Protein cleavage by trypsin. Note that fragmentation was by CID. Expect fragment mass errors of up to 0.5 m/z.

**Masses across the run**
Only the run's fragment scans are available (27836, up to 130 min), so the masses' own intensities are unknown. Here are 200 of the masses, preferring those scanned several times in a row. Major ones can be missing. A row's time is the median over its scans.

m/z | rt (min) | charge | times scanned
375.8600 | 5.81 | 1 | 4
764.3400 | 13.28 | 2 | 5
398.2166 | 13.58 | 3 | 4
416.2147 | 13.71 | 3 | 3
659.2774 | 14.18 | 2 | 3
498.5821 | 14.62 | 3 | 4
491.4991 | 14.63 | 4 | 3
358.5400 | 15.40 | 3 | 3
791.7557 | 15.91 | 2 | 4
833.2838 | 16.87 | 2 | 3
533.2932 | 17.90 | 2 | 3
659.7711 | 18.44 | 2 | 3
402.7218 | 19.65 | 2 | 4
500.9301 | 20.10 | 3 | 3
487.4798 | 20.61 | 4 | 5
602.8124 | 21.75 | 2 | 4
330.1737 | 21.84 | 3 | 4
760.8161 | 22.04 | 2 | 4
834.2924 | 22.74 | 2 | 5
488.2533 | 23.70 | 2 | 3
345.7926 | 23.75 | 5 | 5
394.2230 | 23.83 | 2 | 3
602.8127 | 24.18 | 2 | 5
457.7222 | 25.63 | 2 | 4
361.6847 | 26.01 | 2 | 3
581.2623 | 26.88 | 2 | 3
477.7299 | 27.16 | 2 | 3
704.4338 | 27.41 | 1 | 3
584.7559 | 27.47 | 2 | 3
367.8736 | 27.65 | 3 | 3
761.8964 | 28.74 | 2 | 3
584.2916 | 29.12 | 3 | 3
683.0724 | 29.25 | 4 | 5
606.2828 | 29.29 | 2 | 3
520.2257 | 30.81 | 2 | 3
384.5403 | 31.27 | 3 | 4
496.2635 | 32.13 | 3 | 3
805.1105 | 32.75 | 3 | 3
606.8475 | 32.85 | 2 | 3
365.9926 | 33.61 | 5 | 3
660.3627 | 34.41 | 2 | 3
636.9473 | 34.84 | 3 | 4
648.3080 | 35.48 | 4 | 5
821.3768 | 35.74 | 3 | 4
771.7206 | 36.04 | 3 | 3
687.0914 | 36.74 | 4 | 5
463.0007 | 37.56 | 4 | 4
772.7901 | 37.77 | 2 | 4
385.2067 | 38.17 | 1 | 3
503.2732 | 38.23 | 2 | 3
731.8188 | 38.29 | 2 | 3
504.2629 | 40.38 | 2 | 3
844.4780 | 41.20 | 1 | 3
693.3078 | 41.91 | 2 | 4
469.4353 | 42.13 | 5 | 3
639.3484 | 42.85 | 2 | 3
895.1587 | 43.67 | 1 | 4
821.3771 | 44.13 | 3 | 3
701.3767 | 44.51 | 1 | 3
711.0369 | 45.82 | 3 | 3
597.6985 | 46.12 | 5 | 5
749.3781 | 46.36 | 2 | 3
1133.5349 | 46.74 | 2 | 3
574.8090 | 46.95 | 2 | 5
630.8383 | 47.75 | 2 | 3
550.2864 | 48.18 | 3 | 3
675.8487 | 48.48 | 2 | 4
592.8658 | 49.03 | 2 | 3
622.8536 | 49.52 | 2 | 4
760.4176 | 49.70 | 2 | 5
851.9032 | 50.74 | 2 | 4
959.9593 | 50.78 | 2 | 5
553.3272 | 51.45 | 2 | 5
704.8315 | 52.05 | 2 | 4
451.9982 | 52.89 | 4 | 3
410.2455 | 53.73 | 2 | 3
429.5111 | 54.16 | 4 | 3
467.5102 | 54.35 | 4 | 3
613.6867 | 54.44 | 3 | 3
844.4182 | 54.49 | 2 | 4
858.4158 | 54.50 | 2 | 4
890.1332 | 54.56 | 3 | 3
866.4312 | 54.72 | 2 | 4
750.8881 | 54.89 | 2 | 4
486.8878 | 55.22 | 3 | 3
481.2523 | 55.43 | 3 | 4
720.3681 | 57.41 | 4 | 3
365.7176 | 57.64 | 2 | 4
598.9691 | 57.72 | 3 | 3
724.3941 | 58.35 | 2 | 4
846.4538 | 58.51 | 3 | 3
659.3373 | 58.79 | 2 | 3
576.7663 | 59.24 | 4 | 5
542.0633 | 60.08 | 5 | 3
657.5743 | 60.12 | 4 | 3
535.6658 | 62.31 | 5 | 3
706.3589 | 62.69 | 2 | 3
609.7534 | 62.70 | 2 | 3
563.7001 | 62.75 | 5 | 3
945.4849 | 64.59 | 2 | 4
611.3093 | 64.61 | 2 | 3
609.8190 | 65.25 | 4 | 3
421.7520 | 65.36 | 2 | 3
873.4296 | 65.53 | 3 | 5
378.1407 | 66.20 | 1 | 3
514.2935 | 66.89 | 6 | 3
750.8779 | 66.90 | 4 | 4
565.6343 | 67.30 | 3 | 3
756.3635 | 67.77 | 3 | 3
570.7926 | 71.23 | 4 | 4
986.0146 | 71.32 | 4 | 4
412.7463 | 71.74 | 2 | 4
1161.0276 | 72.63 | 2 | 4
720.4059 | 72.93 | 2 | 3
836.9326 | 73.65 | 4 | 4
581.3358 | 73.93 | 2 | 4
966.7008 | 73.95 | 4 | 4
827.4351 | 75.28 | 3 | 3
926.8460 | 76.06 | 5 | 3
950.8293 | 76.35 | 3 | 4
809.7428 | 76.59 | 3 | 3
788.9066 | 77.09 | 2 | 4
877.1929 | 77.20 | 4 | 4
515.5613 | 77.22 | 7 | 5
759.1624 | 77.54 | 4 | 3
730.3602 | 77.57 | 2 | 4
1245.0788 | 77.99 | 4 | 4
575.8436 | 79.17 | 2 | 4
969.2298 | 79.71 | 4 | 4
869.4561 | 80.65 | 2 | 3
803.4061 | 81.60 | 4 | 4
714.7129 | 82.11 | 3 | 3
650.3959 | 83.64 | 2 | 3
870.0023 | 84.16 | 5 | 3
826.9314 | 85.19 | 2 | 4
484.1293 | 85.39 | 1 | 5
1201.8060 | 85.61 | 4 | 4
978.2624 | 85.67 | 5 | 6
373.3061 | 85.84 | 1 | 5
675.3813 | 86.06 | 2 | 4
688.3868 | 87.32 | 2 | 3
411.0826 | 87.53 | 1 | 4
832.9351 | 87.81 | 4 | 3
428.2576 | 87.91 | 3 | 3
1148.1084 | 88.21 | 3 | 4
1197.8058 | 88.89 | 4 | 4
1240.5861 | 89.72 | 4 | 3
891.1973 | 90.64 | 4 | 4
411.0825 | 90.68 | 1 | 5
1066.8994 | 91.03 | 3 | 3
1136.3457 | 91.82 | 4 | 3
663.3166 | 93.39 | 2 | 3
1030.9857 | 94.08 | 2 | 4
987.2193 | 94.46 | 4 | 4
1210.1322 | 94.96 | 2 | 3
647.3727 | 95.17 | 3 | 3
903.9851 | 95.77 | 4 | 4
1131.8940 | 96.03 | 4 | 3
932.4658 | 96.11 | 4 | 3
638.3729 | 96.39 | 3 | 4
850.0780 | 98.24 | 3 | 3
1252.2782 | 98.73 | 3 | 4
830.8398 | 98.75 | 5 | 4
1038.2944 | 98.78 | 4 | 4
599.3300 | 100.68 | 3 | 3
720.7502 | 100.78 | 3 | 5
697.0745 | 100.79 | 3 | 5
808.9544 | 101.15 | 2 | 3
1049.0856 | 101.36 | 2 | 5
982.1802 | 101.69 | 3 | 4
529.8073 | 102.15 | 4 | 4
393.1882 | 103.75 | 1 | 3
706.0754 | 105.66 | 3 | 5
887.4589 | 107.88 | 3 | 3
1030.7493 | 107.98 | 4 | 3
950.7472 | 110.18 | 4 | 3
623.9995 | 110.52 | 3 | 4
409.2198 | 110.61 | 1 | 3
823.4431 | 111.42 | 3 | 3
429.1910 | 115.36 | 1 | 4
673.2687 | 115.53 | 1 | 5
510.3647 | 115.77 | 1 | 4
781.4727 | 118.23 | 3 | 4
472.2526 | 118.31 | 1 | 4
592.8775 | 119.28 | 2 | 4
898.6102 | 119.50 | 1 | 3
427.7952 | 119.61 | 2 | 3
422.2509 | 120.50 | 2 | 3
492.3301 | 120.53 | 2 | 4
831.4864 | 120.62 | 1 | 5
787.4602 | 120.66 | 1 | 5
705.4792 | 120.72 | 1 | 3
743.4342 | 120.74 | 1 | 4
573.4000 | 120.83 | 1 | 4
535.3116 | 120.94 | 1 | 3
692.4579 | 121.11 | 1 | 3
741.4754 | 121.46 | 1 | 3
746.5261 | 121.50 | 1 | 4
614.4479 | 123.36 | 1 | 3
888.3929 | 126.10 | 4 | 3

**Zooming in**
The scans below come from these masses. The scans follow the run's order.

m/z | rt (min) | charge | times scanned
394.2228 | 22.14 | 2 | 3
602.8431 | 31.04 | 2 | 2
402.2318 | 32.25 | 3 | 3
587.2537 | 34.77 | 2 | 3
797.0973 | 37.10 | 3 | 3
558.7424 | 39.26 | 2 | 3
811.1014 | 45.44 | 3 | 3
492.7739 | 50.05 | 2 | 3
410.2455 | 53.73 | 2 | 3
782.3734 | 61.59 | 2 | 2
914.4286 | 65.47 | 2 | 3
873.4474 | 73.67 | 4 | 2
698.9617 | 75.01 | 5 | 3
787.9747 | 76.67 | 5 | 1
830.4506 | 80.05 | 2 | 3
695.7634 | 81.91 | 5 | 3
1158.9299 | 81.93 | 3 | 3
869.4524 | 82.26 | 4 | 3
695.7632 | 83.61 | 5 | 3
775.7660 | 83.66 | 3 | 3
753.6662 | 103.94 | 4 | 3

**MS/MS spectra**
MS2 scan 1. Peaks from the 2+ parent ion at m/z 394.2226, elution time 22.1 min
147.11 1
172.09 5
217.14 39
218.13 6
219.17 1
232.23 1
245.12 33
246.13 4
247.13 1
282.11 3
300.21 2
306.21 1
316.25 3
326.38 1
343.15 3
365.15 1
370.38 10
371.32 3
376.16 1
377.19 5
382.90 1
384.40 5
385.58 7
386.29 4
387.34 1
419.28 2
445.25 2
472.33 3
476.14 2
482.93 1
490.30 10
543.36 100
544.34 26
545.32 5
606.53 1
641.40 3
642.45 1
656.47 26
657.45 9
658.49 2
Peptide call: MLAEPVK (prob. 99%)
Labelled peaks:
ion	m/z
a2	217.14
b2	245.12
b3	316.25
y3	343.15
y4	472.33
y5	543.36
y5 M+1	544.34
b6	641.40
b6 M+1	642.45
y6	656.47
y6 M+1	657.45

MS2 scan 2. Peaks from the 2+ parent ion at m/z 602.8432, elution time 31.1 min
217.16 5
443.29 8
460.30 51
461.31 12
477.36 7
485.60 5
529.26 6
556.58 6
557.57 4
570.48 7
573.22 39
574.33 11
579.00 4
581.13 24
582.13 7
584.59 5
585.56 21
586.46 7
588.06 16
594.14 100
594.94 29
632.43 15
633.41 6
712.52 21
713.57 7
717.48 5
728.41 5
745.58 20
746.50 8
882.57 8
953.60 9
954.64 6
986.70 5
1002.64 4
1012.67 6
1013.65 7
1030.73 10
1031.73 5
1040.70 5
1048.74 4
Peptide call: FSAK[Acetyl]RLPSTR (prob. 99%)
Labelled peaks:
ion	m/z
b2-H2O	217.16
y4-NH3	443.29
y4	460.30
y4 M+1	461.31
y5	573.22
y5 M+1	574.33
precursor-H2O^2+	594.14
b5	632.43
b5 M+1	633.41
y6-NH3	712.52
y6-NH3 M+1	713.57
a6	717.48
b6-NH3	728.41
b6	745.58
b6 M+1	746.50
y7-NH3	882.57
y8-NH3	953.60
y8-NH3 M+1	954.64
a9	1002.64
b9-H2O	1012.67
b9-NH3	1013.65
b9	1030.73
b9 M+1	1031.73
y9-NH3	1040.70

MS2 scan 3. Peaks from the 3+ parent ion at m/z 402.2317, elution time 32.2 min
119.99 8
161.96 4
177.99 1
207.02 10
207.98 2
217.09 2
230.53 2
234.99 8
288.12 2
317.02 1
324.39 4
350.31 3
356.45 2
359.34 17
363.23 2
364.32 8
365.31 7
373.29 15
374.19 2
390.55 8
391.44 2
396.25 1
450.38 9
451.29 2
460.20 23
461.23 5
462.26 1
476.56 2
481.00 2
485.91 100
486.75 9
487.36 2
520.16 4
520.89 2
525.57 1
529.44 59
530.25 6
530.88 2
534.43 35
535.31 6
Peptide call: FSAK[Acetyl]RLPSTR (prob. 99%)
Labelled peaks:
ion	m/z
a2	207.02
b2	234.99
b3-H2O	288.12
y3	363.23
b6-H2O^2+	364.32
b6^2+	373.29
y7^2+	450.38
y4	460.20
y4 M+1	461.23
y8^2+	485.91
y9^2+	529.44

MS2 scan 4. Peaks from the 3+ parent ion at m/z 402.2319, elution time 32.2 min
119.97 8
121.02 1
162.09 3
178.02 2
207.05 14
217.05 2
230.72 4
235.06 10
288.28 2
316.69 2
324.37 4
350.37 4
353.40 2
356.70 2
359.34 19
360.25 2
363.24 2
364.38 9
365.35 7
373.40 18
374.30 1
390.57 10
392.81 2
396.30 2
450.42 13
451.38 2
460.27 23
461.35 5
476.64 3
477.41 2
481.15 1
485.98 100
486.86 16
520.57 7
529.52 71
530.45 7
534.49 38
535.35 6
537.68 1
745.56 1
The same precursor as scan 3 and at about the same time. The peaks in common include that scan's b2, b6^2+, y3, y4, y7^2+, y8^2+ and y9^2+.
Peptide call: FSAK[Acetyl]RLPSTR (prob. 99%)
Labelled peaks:
ion	m/z
imm F	119.97
a2	207.05
b2-H2O	217.05
y4^2+	230.72
b2	235.06
y8^3+	324.37
y9^3+	353.40
y3	363.24
b6-H2O^2+	364.38
b6^2+	373.40
y7^2+	450.42
y4	460.27
y4 M+1	461.35
y8^2+	485.98
y9-H2O^2+	520.57
y9^2+	529.52

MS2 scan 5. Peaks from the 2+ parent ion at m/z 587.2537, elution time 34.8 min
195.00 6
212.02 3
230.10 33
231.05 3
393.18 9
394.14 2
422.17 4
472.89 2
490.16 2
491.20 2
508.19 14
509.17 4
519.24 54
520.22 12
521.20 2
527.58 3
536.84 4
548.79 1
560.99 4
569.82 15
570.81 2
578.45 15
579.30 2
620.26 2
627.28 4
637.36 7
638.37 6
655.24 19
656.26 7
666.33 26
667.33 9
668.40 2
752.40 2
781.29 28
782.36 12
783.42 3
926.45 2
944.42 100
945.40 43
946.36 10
Peptide call: TQYDFPSC[Carbamidomethyl]R (prob. 99%)
Labelled peaks:
ion	m/z
b2-H2O	212.02
b2	230.10
b3	393.18
b3 M+1	394.14
y3	422.17
b4-H2O	490.16
b4	508.19
b4 M+1	509.17
y4	519.24
y4 M+1	520.22
y8^2+	536.84
precursor-H2O^2+	578.45
a5	627.28
b5-H2O	637.36
b5	655.24
b5 M+1	656.26
y5	666.33
y5 M+1	667.33
b6	752.40
y6	781.29
y6 M+1	782.36
y7	944.42
y7 M+1	945.40

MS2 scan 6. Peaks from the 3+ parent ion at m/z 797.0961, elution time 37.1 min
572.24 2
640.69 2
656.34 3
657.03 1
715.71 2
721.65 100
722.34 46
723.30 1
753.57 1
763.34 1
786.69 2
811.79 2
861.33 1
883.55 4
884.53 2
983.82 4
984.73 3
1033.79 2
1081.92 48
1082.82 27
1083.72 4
Peptide call: NIPVGSTVHNVEMKPGKGGQLAR (prob. 90%)
Labelled peaks:
ion	m/z
y19^3+	656.34
y21^3+	721.65
y9	883.55
y9 M+1	884.53
y19^2+	983.82
y21^2+	1081.92

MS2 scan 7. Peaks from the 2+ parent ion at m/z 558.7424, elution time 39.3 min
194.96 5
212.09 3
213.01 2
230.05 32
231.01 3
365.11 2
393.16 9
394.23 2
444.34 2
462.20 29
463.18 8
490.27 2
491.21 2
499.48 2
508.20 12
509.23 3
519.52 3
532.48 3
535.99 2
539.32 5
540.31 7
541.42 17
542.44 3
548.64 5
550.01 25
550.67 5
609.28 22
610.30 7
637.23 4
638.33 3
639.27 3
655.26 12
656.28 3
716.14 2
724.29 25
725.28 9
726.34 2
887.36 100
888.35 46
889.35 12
Against scan 5, the neutral mass is about 57.02 Da lighter. Shared peaks include that scan's b2, b3, b4 and b5. Shifted by that mass: scan 5's y4 to 462.20, y5 to 609.28, y6 to 724.29, y7 to 887.36.
Peptide call: TQYDFPSCR (prob. 99%)
Labelled peaks:
ion	m/z
b2-H2O	212.09
b2	230.05
b3	393.16
b3 M+1	394.23
y4	462.20
y4 M+1	463.18
b4-H2O	490.27
b4	508.20
b4 M+1	509.23
precursor-H2O^2+	550.01
y5	609.28
y5 M+1	610.30
b5-H2O	637.23
b5	655.26
b5 M+1	656.28
y6	724.29
y6 M+1	725.28
y7	887.36
y7 M+1	888.35

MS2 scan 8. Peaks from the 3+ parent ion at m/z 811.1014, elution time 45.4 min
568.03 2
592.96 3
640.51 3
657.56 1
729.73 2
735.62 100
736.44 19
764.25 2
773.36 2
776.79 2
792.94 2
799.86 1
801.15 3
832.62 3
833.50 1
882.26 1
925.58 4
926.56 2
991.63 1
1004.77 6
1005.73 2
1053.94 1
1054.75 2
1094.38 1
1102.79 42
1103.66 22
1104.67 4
Relative to scan 6, this peptide measures about 42.02 Da heavier. Moved by the same mass, divided by the ion's charge: scan 6's y9 to 925.58, y19^2+ to 1004.77, y21^2+ to 1102.79, y21^3+ to 735.62.
Peptide call: NIPVGSTVHNVEMKPGK[Acetyl]GGQLAR (prob. 65%); else NIPVGSTVHNVEMK[Acetyl]PGKGGQLAR (prob. 25%)
Labelled peaks, assuming the first:
ion	m/z
y11^2+	592.96
y21^3+	735.62
y15^2+	832.62
y9	925.58
y9 M+1	926.56
y19^2+	1004.77
y21^2+	1102.79

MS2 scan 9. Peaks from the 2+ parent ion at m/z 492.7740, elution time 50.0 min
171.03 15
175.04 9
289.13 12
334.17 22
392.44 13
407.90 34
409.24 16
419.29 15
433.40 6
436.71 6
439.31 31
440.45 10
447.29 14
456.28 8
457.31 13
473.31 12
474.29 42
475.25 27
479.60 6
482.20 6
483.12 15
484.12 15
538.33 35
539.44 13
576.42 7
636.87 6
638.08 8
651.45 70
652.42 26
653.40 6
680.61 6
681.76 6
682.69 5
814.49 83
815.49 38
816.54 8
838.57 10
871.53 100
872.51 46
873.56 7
Peptide call: IGYLEYVK (prob. 99%)
Labelled peaks:
ion	m/z
b2	171.03
b3	334.17
y6^2+	407.90
y3	409.24
a4	419.29
b4	447.29
precursor-H2O^2+	484.12
y4	538.33
y4 M+1	539.44
b5	576.42
y5	651.45
y5 M+1	652.42
y6	814.49
y6 M+1	815.49
b7	838.57
y7	871.53
y7 M+1	872.51

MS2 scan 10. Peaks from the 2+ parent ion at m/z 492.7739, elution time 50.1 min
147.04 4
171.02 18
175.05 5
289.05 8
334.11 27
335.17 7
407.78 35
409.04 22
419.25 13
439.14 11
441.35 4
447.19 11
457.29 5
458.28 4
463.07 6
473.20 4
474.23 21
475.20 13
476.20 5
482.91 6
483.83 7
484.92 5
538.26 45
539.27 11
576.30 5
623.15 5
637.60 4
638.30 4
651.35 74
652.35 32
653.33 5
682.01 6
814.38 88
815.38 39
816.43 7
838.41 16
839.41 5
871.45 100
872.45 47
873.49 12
The same precursor as scan 9 and at about the same time. Shared peaks include scan 9's b5, b7, y3, y4, y5, y6, y6^2+ and y7.
Peptide call: IGYLEYVK (prob. 99%)
Labelled peaks:
ion	m/z
y1	147.04
b2	171.02
b3	334.11
y6^2+	407.78
y3	409.04
a4	419.25
b4	447.19
precursor-H2O^2+	483.83
y4	538.26
y4 M+1	539.27
b5	576.30
y5	651.35
y5 M+1	652.35
y6	814.38
y6 M+1	815.38
b7	838.41
b7 M+1	839.41
y7	871.45
y7 M+1	872.45

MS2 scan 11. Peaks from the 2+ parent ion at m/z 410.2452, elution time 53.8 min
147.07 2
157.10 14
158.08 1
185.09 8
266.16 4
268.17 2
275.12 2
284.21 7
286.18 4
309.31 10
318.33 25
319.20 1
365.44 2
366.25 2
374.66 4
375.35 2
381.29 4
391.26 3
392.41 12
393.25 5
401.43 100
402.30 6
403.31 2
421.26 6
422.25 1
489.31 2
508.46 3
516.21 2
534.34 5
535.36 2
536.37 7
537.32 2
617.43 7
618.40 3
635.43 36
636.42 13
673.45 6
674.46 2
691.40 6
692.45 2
Peptide call: AITLHHK (prob. 99%)
Labelled peaks:
ion	m/z
a2	157.10
b2	185.09
y2-H2O	266.16
b3-H2O	268.17
y2	284.21
b3	286.18
y5-H2O^2+	309.31
y5^2+	318.33
b4-H2O	381.29
precursor-H2O^2+	401.43
y3	421.26
y3 M+1	422.25
y4	534.34
y4 M+1	535.36
b5	536.37
b5 M+1	537.32
y5-H2O	617.43
y5	635.43
y5 M+1	636.42
b6	673.45
b6 M+1	674.46

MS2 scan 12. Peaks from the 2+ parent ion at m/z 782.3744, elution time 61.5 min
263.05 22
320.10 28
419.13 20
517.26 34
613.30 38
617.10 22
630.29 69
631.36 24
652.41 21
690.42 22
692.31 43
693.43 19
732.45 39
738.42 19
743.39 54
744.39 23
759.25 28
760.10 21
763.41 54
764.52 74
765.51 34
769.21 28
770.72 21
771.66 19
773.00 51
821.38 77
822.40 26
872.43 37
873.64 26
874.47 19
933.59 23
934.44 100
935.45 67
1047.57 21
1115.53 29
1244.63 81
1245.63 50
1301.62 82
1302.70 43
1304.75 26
Peptide call: C[Carbamidomethyl]VEQIIEKDEGPF (prob. 99%)
Labelled peaks:
ion	m/z
y2	263.05
y3	320.10
b4	517.26
b5-NH3	613.30
b5	630.29
b5 M+1	631.36
y6	692.31
y6 M+1	693.43
b6	743.39
b6 M+1	744.39
y7	821.38
y7 M+1	822.40
b7	872.43
y8	934.44
y8 M+1	935.45
y9	1047.57
b9	1115.53
b10	1244.63
b10 M+1	1245.63
b11	1301.62
b11 M+1	1302.70
y11	1304.75

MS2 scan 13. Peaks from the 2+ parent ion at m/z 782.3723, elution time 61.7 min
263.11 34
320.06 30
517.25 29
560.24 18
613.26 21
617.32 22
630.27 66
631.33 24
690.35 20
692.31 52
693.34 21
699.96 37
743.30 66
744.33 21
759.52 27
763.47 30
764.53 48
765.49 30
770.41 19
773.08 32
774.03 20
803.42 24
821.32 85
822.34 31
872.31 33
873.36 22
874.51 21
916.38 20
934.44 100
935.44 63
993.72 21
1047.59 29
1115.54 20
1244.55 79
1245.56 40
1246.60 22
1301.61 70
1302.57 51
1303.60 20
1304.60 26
The same precursor as scan 12 and at about the same time. Shared peaks include that scan's b11, y2, y3, y6, y7, y8, y9 and y11.
Peptide call: C[Carbamidomethyl]VEQIIEKDEGPF (prob. 99%)
Labelled peaks:
ion	m/z
y2	263.11
y3	320.06
b4	517.25
b5-NH3	613.26
b5	630.27
b5 M+1	631.33
y6	692.31
y6 M+1	693.34
b12^2+	699.96
b6	743.30
b6 M+1	744.33
precursor-H2O^2+	773.08
y7-H2O	803.42
y7	821.32
y7 M+1	822.34
b7	872.31
b7 M+1	873.36
y8-H2O	916.38
y8	934.44
y8 M+1	935.44
y9	1047.59
b9	1115.54
b10	1244.55
b10 M+1	1245.56
b11	1301.61
b11 M+1	1302.57
y11	1304.60

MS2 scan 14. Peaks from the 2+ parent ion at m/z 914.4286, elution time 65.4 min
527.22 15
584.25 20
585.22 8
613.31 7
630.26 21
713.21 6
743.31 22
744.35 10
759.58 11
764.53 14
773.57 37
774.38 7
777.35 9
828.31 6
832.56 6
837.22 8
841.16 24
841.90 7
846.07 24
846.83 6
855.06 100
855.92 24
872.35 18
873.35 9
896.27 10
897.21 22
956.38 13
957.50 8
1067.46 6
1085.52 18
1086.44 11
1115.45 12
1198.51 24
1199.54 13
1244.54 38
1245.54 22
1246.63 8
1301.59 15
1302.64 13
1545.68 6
Relative to scan 12, the neutral mass is about 264.11 Da heavier. Shared peaks include scan 12's b5, b6, b7, b9, b10 and b11. Shifted by that mass: that scan's y2 to 527.22 (y4 here), y3 to 584.25 (y5 here), y6 to 956.38 (y8 here), y7 to 1085.52 (y9 here), y8 to 1198.51 (y10 here).
Peptide call: C[Carbamidomethyl]VEQIIEKDEGPFYT (prob. 99%)
Labelled peaks:
ion	m/z
y4	527.22
y5	584.25
y5 M+1	585.22
b5-NH3	613.31
b5	630.26
y6	713.21
b6	743.31
b6 M+1	744.35
b13^2+	773.57
y7	828.31
b14^2+	855.06
b7	872.35
b7 M+1	873.35
y8	956.38
y8 M+1	957.50
y9-H2O	1067.46
y9	1085.52
y9 M+1	1086.44
b9	1115.45
y10	1198.51
y10 M+1	1199.54
b10	1244.54
b10 M+1	1245.54
b11	1301.59
b11 M+1	1302.64
b13	1545.68

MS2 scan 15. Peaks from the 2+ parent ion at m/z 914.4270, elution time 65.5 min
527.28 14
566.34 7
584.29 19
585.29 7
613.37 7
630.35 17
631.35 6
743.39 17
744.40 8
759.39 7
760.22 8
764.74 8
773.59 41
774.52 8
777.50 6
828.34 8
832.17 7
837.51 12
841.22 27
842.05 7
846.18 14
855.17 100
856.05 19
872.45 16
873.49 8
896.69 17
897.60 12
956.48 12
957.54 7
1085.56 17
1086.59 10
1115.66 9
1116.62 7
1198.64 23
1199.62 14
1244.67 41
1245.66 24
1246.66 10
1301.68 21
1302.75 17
Same precursor as scan 14 and at about the same time. Recurring here: that scan's b13^2+, b14^2+, y4, y5, y7, y8, y9 and y10.
Peptide call: C[Carbamidomethyl]VEQIIEKDEGPFYT (prob. 99%)
Labelled peaks:
ion	m/z
y4	527.28
y5-H2O	566.34
y5	584.29
y5 M+1	585.29
b5-NH3	613.37
b5	630.35
b5 M+1	631.35
b6	743.39
b6 M+1	744.40
b13^2+	773.59
y7	828.34
b14^2+	855.17
b7	872.45
b7 M+1	873.49
y8	956.48
y8 M+1	957.54
y9	1085.56
y9 M+1	1086.59
b9	1115.66
b9 M+1	1116.62
y10	1198.64
y10 M+1	1199.62
b10	1244.67
b10 M+1	1245.66
b11	1301.68
b11 M+1	1302.75

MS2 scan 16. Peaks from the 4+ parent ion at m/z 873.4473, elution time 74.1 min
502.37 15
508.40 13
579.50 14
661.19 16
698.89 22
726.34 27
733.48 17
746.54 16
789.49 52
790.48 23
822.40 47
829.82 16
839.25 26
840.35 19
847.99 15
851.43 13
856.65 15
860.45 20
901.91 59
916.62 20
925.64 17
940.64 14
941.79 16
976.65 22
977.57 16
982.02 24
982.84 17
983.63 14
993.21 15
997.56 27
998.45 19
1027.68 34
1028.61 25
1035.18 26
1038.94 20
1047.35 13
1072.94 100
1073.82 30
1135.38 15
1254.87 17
Peptide call: FKLLGDDPKEEEKLESHLQNLSTLM[Oxidation]APTYK (prob. 90%)
Labelled peaks:
ion	m/z
b4	502.37
y4	508.40
y5	579.50
y6	726.34
b7	789.49
b7 M+1	790.48
b21^3+ or b14^2+	822.40
y7	839.25
b22^3+ or y15-H2O^2+	851.43
y15^2+	860.45
y23^3+	901.91
y8	940.64
b9-NH3 or y26^3+	997.56
y9	1027.68
y9 M+1	1028.61
y27^3+	1035.18
y28^3+	1072.94

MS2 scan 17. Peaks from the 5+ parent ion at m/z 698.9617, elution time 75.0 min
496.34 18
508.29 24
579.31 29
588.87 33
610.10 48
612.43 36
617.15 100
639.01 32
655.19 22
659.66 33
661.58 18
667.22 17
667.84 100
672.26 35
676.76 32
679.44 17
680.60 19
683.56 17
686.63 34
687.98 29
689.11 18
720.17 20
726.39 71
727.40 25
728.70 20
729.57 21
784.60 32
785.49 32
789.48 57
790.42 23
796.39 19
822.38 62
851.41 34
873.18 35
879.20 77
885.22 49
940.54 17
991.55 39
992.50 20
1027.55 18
Same neutral mass as scan 16, in a different charge state. The peaks in common include scan 16's b7, y4, y5, y6, y8 and y9.
Peptide call: FKLLGDDPKEEEKLESHLQNLSTLM[Oxidation]APTYK (prob. 90%)
Labelled peaks:
ion	m/z
y4	508.29
y5	579.31
y16^3+	617.15
y6	726.39
y6 M+1	727.40
b20^3+	784.60
b7	789.48
b7 M+1	790.42
y8	940.54
y9	1027.55

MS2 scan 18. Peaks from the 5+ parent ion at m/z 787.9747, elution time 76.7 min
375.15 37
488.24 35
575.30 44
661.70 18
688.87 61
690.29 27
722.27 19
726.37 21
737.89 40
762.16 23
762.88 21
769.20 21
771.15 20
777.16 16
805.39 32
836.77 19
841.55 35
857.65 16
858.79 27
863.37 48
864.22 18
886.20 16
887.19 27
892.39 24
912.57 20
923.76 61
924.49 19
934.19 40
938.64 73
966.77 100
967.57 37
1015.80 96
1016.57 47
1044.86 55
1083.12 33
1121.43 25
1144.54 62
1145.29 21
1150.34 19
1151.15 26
Peptide call: SVFELTQQHHHDHLIC[Carbamidomethyl]LDC[Carbamidomethyl]GKVIEFSDDSIEAR (prob. 90%)
Labelled peaks:
ion	m/z
y3	375.15
y4	488.24
y5	575.30
b16^3+	661.70
y6	690.29
b18^3+	737.89
y7 or b7	805.39
y15^2+	863.37
y8	892.39
b23^3+	923.76
b24^3+	966.77
b25^3+	1015.80
y26^3+ or b26^3+	1044.86
b27^3+	1083.12
b29^3+ or y10-H2O	1150.34

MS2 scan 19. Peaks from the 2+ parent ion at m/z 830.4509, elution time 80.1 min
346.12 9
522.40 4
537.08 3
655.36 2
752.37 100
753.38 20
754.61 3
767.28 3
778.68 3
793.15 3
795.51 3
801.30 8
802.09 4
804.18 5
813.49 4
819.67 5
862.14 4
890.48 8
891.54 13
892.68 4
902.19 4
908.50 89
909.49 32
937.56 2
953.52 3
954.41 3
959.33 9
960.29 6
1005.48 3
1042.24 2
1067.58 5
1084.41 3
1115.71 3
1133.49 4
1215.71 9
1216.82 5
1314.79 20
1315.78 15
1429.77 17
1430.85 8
Peptide call: LIAGPAANSLPPIVDPD (prob. 90%)
Labelled peaks:
ion	m/z
y3	346.12
y6	655.36
y7	752.37
y7 M+1	753.38
b9	795.51
b10-H2O	890.48
b10-NH3	891.54
b10-NH3 M+1	892.68
b10	908.50
b10 M+1	909.49
b11	1005.48
b13	1215.71
b13 M+1	1216.82
b14	1314.79
b14 M+1	1315.78
b15	1429.77
b15 M+1	1430.85

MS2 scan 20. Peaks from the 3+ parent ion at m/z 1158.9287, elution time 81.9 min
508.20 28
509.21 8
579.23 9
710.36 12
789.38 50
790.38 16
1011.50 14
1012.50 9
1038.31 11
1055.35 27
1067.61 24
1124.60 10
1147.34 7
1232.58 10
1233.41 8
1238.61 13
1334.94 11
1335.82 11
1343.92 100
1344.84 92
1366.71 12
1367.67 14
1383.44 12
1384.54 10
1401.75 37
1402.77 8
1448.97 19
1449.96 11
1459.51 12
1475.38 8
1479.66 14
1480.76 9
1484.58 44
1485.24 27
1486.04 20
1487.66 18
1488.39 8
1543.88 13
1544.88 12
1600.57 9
Against scan 16, this peptide measures about 16.00 Da lighter. Recurring here: scan 16's b7, y4 and y5. Shifted by that mass: that scan's y6 to 710.36, y9 to 1011.50.
Peptide call: FKLLGDDPKEEEKLESHLQNLSTLMAPTYK (prob. 90%)
Labelled peaks:
ion	m/z
y4	508.20
y4 M+1	509.21
y5	579.23
y6	710.36
b7	789.38
b7 M+1	790.38
y9	1011.50
y9 M+1	1012.50
b18^2+	1055.35
y10	1124.60
b21^2+	1232.58
y11	1238.61
y23^2+	1343.92
y12	1366.71
b24^2+	1383.44
b25^2+	1448.97
b26-H2O^2+	1475.38
y13	1479.66
y13 M+1	1480.76
b26^2+	1484.58
y26^2+	1487.66
y27^2+	1543.88
y28^2+	1600.57

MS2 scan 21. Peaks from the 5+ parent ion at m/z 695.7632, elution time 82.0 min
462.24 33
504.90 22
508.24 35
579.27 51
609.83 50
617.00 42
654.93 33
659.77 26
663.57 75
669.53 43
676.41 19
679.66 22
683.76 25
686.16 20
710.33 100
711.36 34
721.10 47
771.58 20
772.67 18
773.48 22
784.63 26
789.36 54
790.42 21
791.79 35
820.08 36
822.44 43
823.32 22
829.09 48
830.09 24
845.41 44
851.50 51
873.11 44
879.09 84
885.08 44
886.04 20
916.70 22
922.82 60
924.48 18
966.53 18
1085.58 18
Same neutral mass as scan 20, in a different charge state and at about the same time. Recurring here: that scan's b7, y4, y5 and y6.
Peptide call: FKLLGDDPKEEEKLESHLQNLSTLMAPTYK (prob. 90%)
Labelled peaks:
ion	m/z
y4	508.24
y5	579.27
y12^2+	683.76
y6	710.33
y6 M+1	711.36
b20^3+	784.63
b7	789.36
b7 M+1	790.42
b21^3+ or b14^2+	822.44
b23^3+	885.08
y8	924.48

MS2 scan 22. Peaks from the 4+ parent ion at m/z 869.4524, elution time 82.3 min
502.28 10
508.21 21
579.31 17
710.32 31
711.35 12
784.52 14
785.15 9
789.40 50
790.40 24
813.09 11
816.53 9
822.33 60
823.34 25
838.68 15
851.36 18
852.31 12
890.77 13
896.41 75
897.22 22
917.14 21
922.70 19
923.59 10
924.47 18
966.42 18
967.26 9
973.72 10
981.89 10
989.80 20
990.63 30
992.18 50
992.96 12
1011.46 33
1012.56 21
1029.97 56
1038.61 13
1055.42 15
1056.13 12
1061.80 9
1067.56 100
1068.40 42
The same neutral mass as scan 21, in a different charge state and at about the same time. The peaks in common include that scan's b7, y4, y5, y6 and y8.
Peptide call: FKLLGDDPKEEEKLESHLQNLSTLMAPTYK (prob. 99%)
Labelled peaks:
ion	m/z
b4	502.28
y4	508.21
y5	579.31
y6	710.32
y6 M+1	711.35
b7	789.40
b7 M+1	790.40
b21^3+ or b14^2+	822.33
y23^3+	896.41
y16^2+	917.14
y8	924.47
y17^2+	973.72
y26^3+	992.18
y9	1011.46
y9 M+1	1012.56
y28^3+	1067.56

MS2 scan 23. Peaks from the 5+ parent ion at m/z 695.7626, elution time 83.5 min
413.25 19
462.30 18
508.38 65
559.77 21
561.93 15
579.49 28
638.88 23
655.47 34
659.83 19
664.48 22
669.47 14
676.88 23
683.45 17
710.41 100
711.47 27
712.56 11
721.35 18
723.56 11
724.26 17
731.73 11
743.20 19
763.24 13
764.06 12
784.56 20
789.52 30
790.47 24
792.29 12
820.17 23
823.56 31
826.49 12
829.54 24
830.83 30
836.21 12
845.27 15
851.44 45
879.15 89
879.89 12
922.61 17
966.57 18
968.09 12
The same precursor as scan 21, but 2 min later. Recurring here: that scan's b7, y4, y5 and y6.
Peptide call: FKLLGDDPKEEEKLESHLQNLSTLMAPTYK (prob. 90%)
Labelled peaks:
ion	m/z
y4	508.38
y5	579.49
y6	710.41
y6 M+1	711.47
b7	789.52
y7	823.56
b22^3+	851.44

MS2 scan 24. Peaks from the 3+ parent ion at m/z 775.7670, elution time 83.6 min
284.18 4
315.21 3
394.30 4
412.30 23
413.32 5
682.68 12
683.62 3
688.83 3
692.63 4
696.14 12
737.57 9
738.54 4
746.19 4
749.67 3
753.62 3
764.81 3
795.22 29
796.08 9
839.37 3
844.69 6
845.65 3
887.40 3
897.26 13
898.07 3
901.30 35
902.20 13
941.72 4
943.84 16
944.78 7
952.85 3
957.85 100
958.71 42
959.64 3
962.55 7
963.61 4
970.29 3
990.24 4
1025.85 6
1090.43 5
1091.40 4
Peptide call: YRAEELAEERILDVLIPPAK (prob. 90%)
Labelled peaks:
ion	m/z
y3	315.21
y4-H2O	394.30
y4	412.30
y4 M+1	413.32
y12^2+	682.68
y7 or b12^2+	737.57
b13^2+	795.22
y15^2+	839.37
b14^2+	844.69
b15^2+	901.30
b16^2+	957.85
b8	962.55
b8 M+1	963.61
b19^2+	1090.43

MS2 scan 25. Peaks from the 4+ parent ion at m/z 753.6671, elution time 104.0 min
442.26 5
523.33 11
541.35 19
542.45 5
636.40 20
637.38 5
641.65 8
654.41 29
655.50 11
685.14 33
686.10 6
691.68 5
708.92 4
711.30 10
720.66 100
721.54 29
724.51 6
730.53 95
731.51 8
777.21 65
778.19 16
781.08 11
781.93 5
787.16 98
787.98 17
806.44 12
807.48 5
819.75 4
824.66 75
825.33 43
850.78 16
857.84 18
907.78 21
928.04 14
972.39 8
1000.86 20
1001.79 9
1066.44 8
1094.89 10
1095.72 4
Peptide call: SGSPLVIGLGMGENFIASDQLALLPVTRR (prob. 99%)
Labelled peaks:
ion	m/z
b5	442.26
b6-H2O	523.33
b6	541.35
b6 M+1	542.45
b7-H2O	636.40
b7-H2O M+1	637.38
y11^2+	641.65
b7	654.41
b7 M+1	655.50
y12^2+	685.14
b8 or y19^3+	711.30
y13^2+	720.66
b15^2+	730.53
y14^2+	777.21
b16^2+	787.16
b9-H2O	806.44
b9-H2O M+1	807.48
b9 or y23^3+	824.66
y15^2+	850.78
y24^3+	857.84
y16^2+	907.78
y17^2+	972.39
y18^2+	1000.86
y19^2+	1066.44
y20^2+	1094.89

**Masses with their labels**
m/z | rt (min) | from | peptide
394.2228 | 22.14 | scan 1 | MLAEPVK
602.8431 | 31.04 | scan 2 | FSAK[Acetyl]RLPSTR
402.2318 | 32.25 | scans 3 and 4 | FSAK[Acetyl]RLPSTR
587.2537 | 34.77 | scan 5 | TQYDFPSC[Carbamidomethyl]R
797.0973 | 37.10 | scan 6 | NIPVGSTVHNVEMKPGKGGQLAR
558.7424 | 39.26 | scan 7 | TQYDFPSCR
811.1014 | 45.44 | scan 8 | NIPVGSTVHNVEMKPGK[Acetyl]GGQLAR (site uncertain)
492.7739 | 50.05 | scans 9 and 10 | IGYLEYVK
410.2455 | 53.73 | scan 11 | AITLHHK
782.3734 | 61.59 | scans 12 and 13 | C[Carbamidomethyl]VEQIIEKDEGPF
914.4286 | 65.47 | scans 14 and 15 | C[Carbamidomethyl]VEQIIEKDEGPFYT
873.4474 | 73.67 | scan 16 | FKLLGDDPKEEEKLESHLQNLSTLM[Oxidation]APTYK
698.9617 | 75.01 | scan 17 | FKLLGDDPKEEEKLESHLQNLSTLM[Oxidation]APTYK
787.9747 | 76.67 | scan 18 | SVFELTQQHHHDHLIC[Carbamidomethyl]LDC[Carbamidomethyl]GKVIEFSDDSIEAR
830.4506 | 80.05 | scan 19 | LIAGPAANSLPPIVDPD
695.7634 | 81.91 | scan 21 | FKLLGDDPKEEEKLESHLQNLSTLMAPTYK
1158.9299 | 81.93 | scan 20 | FKLLGDDPKEEEKLESHLQNLSTLMAPTYK
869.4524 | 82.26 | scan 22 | FKLLGDDPKEEEKLESHLQNLSTLMAPTYK
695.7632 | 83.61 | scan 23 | FKLLGDDPKEEEKLESHLQNLSTLMAPTYK
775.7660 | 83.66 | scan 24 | YRAEELAEERILDVLIPPAK
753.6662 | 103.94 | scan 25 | SGSPLVIGLGMGENFIASDQLALLPVTRR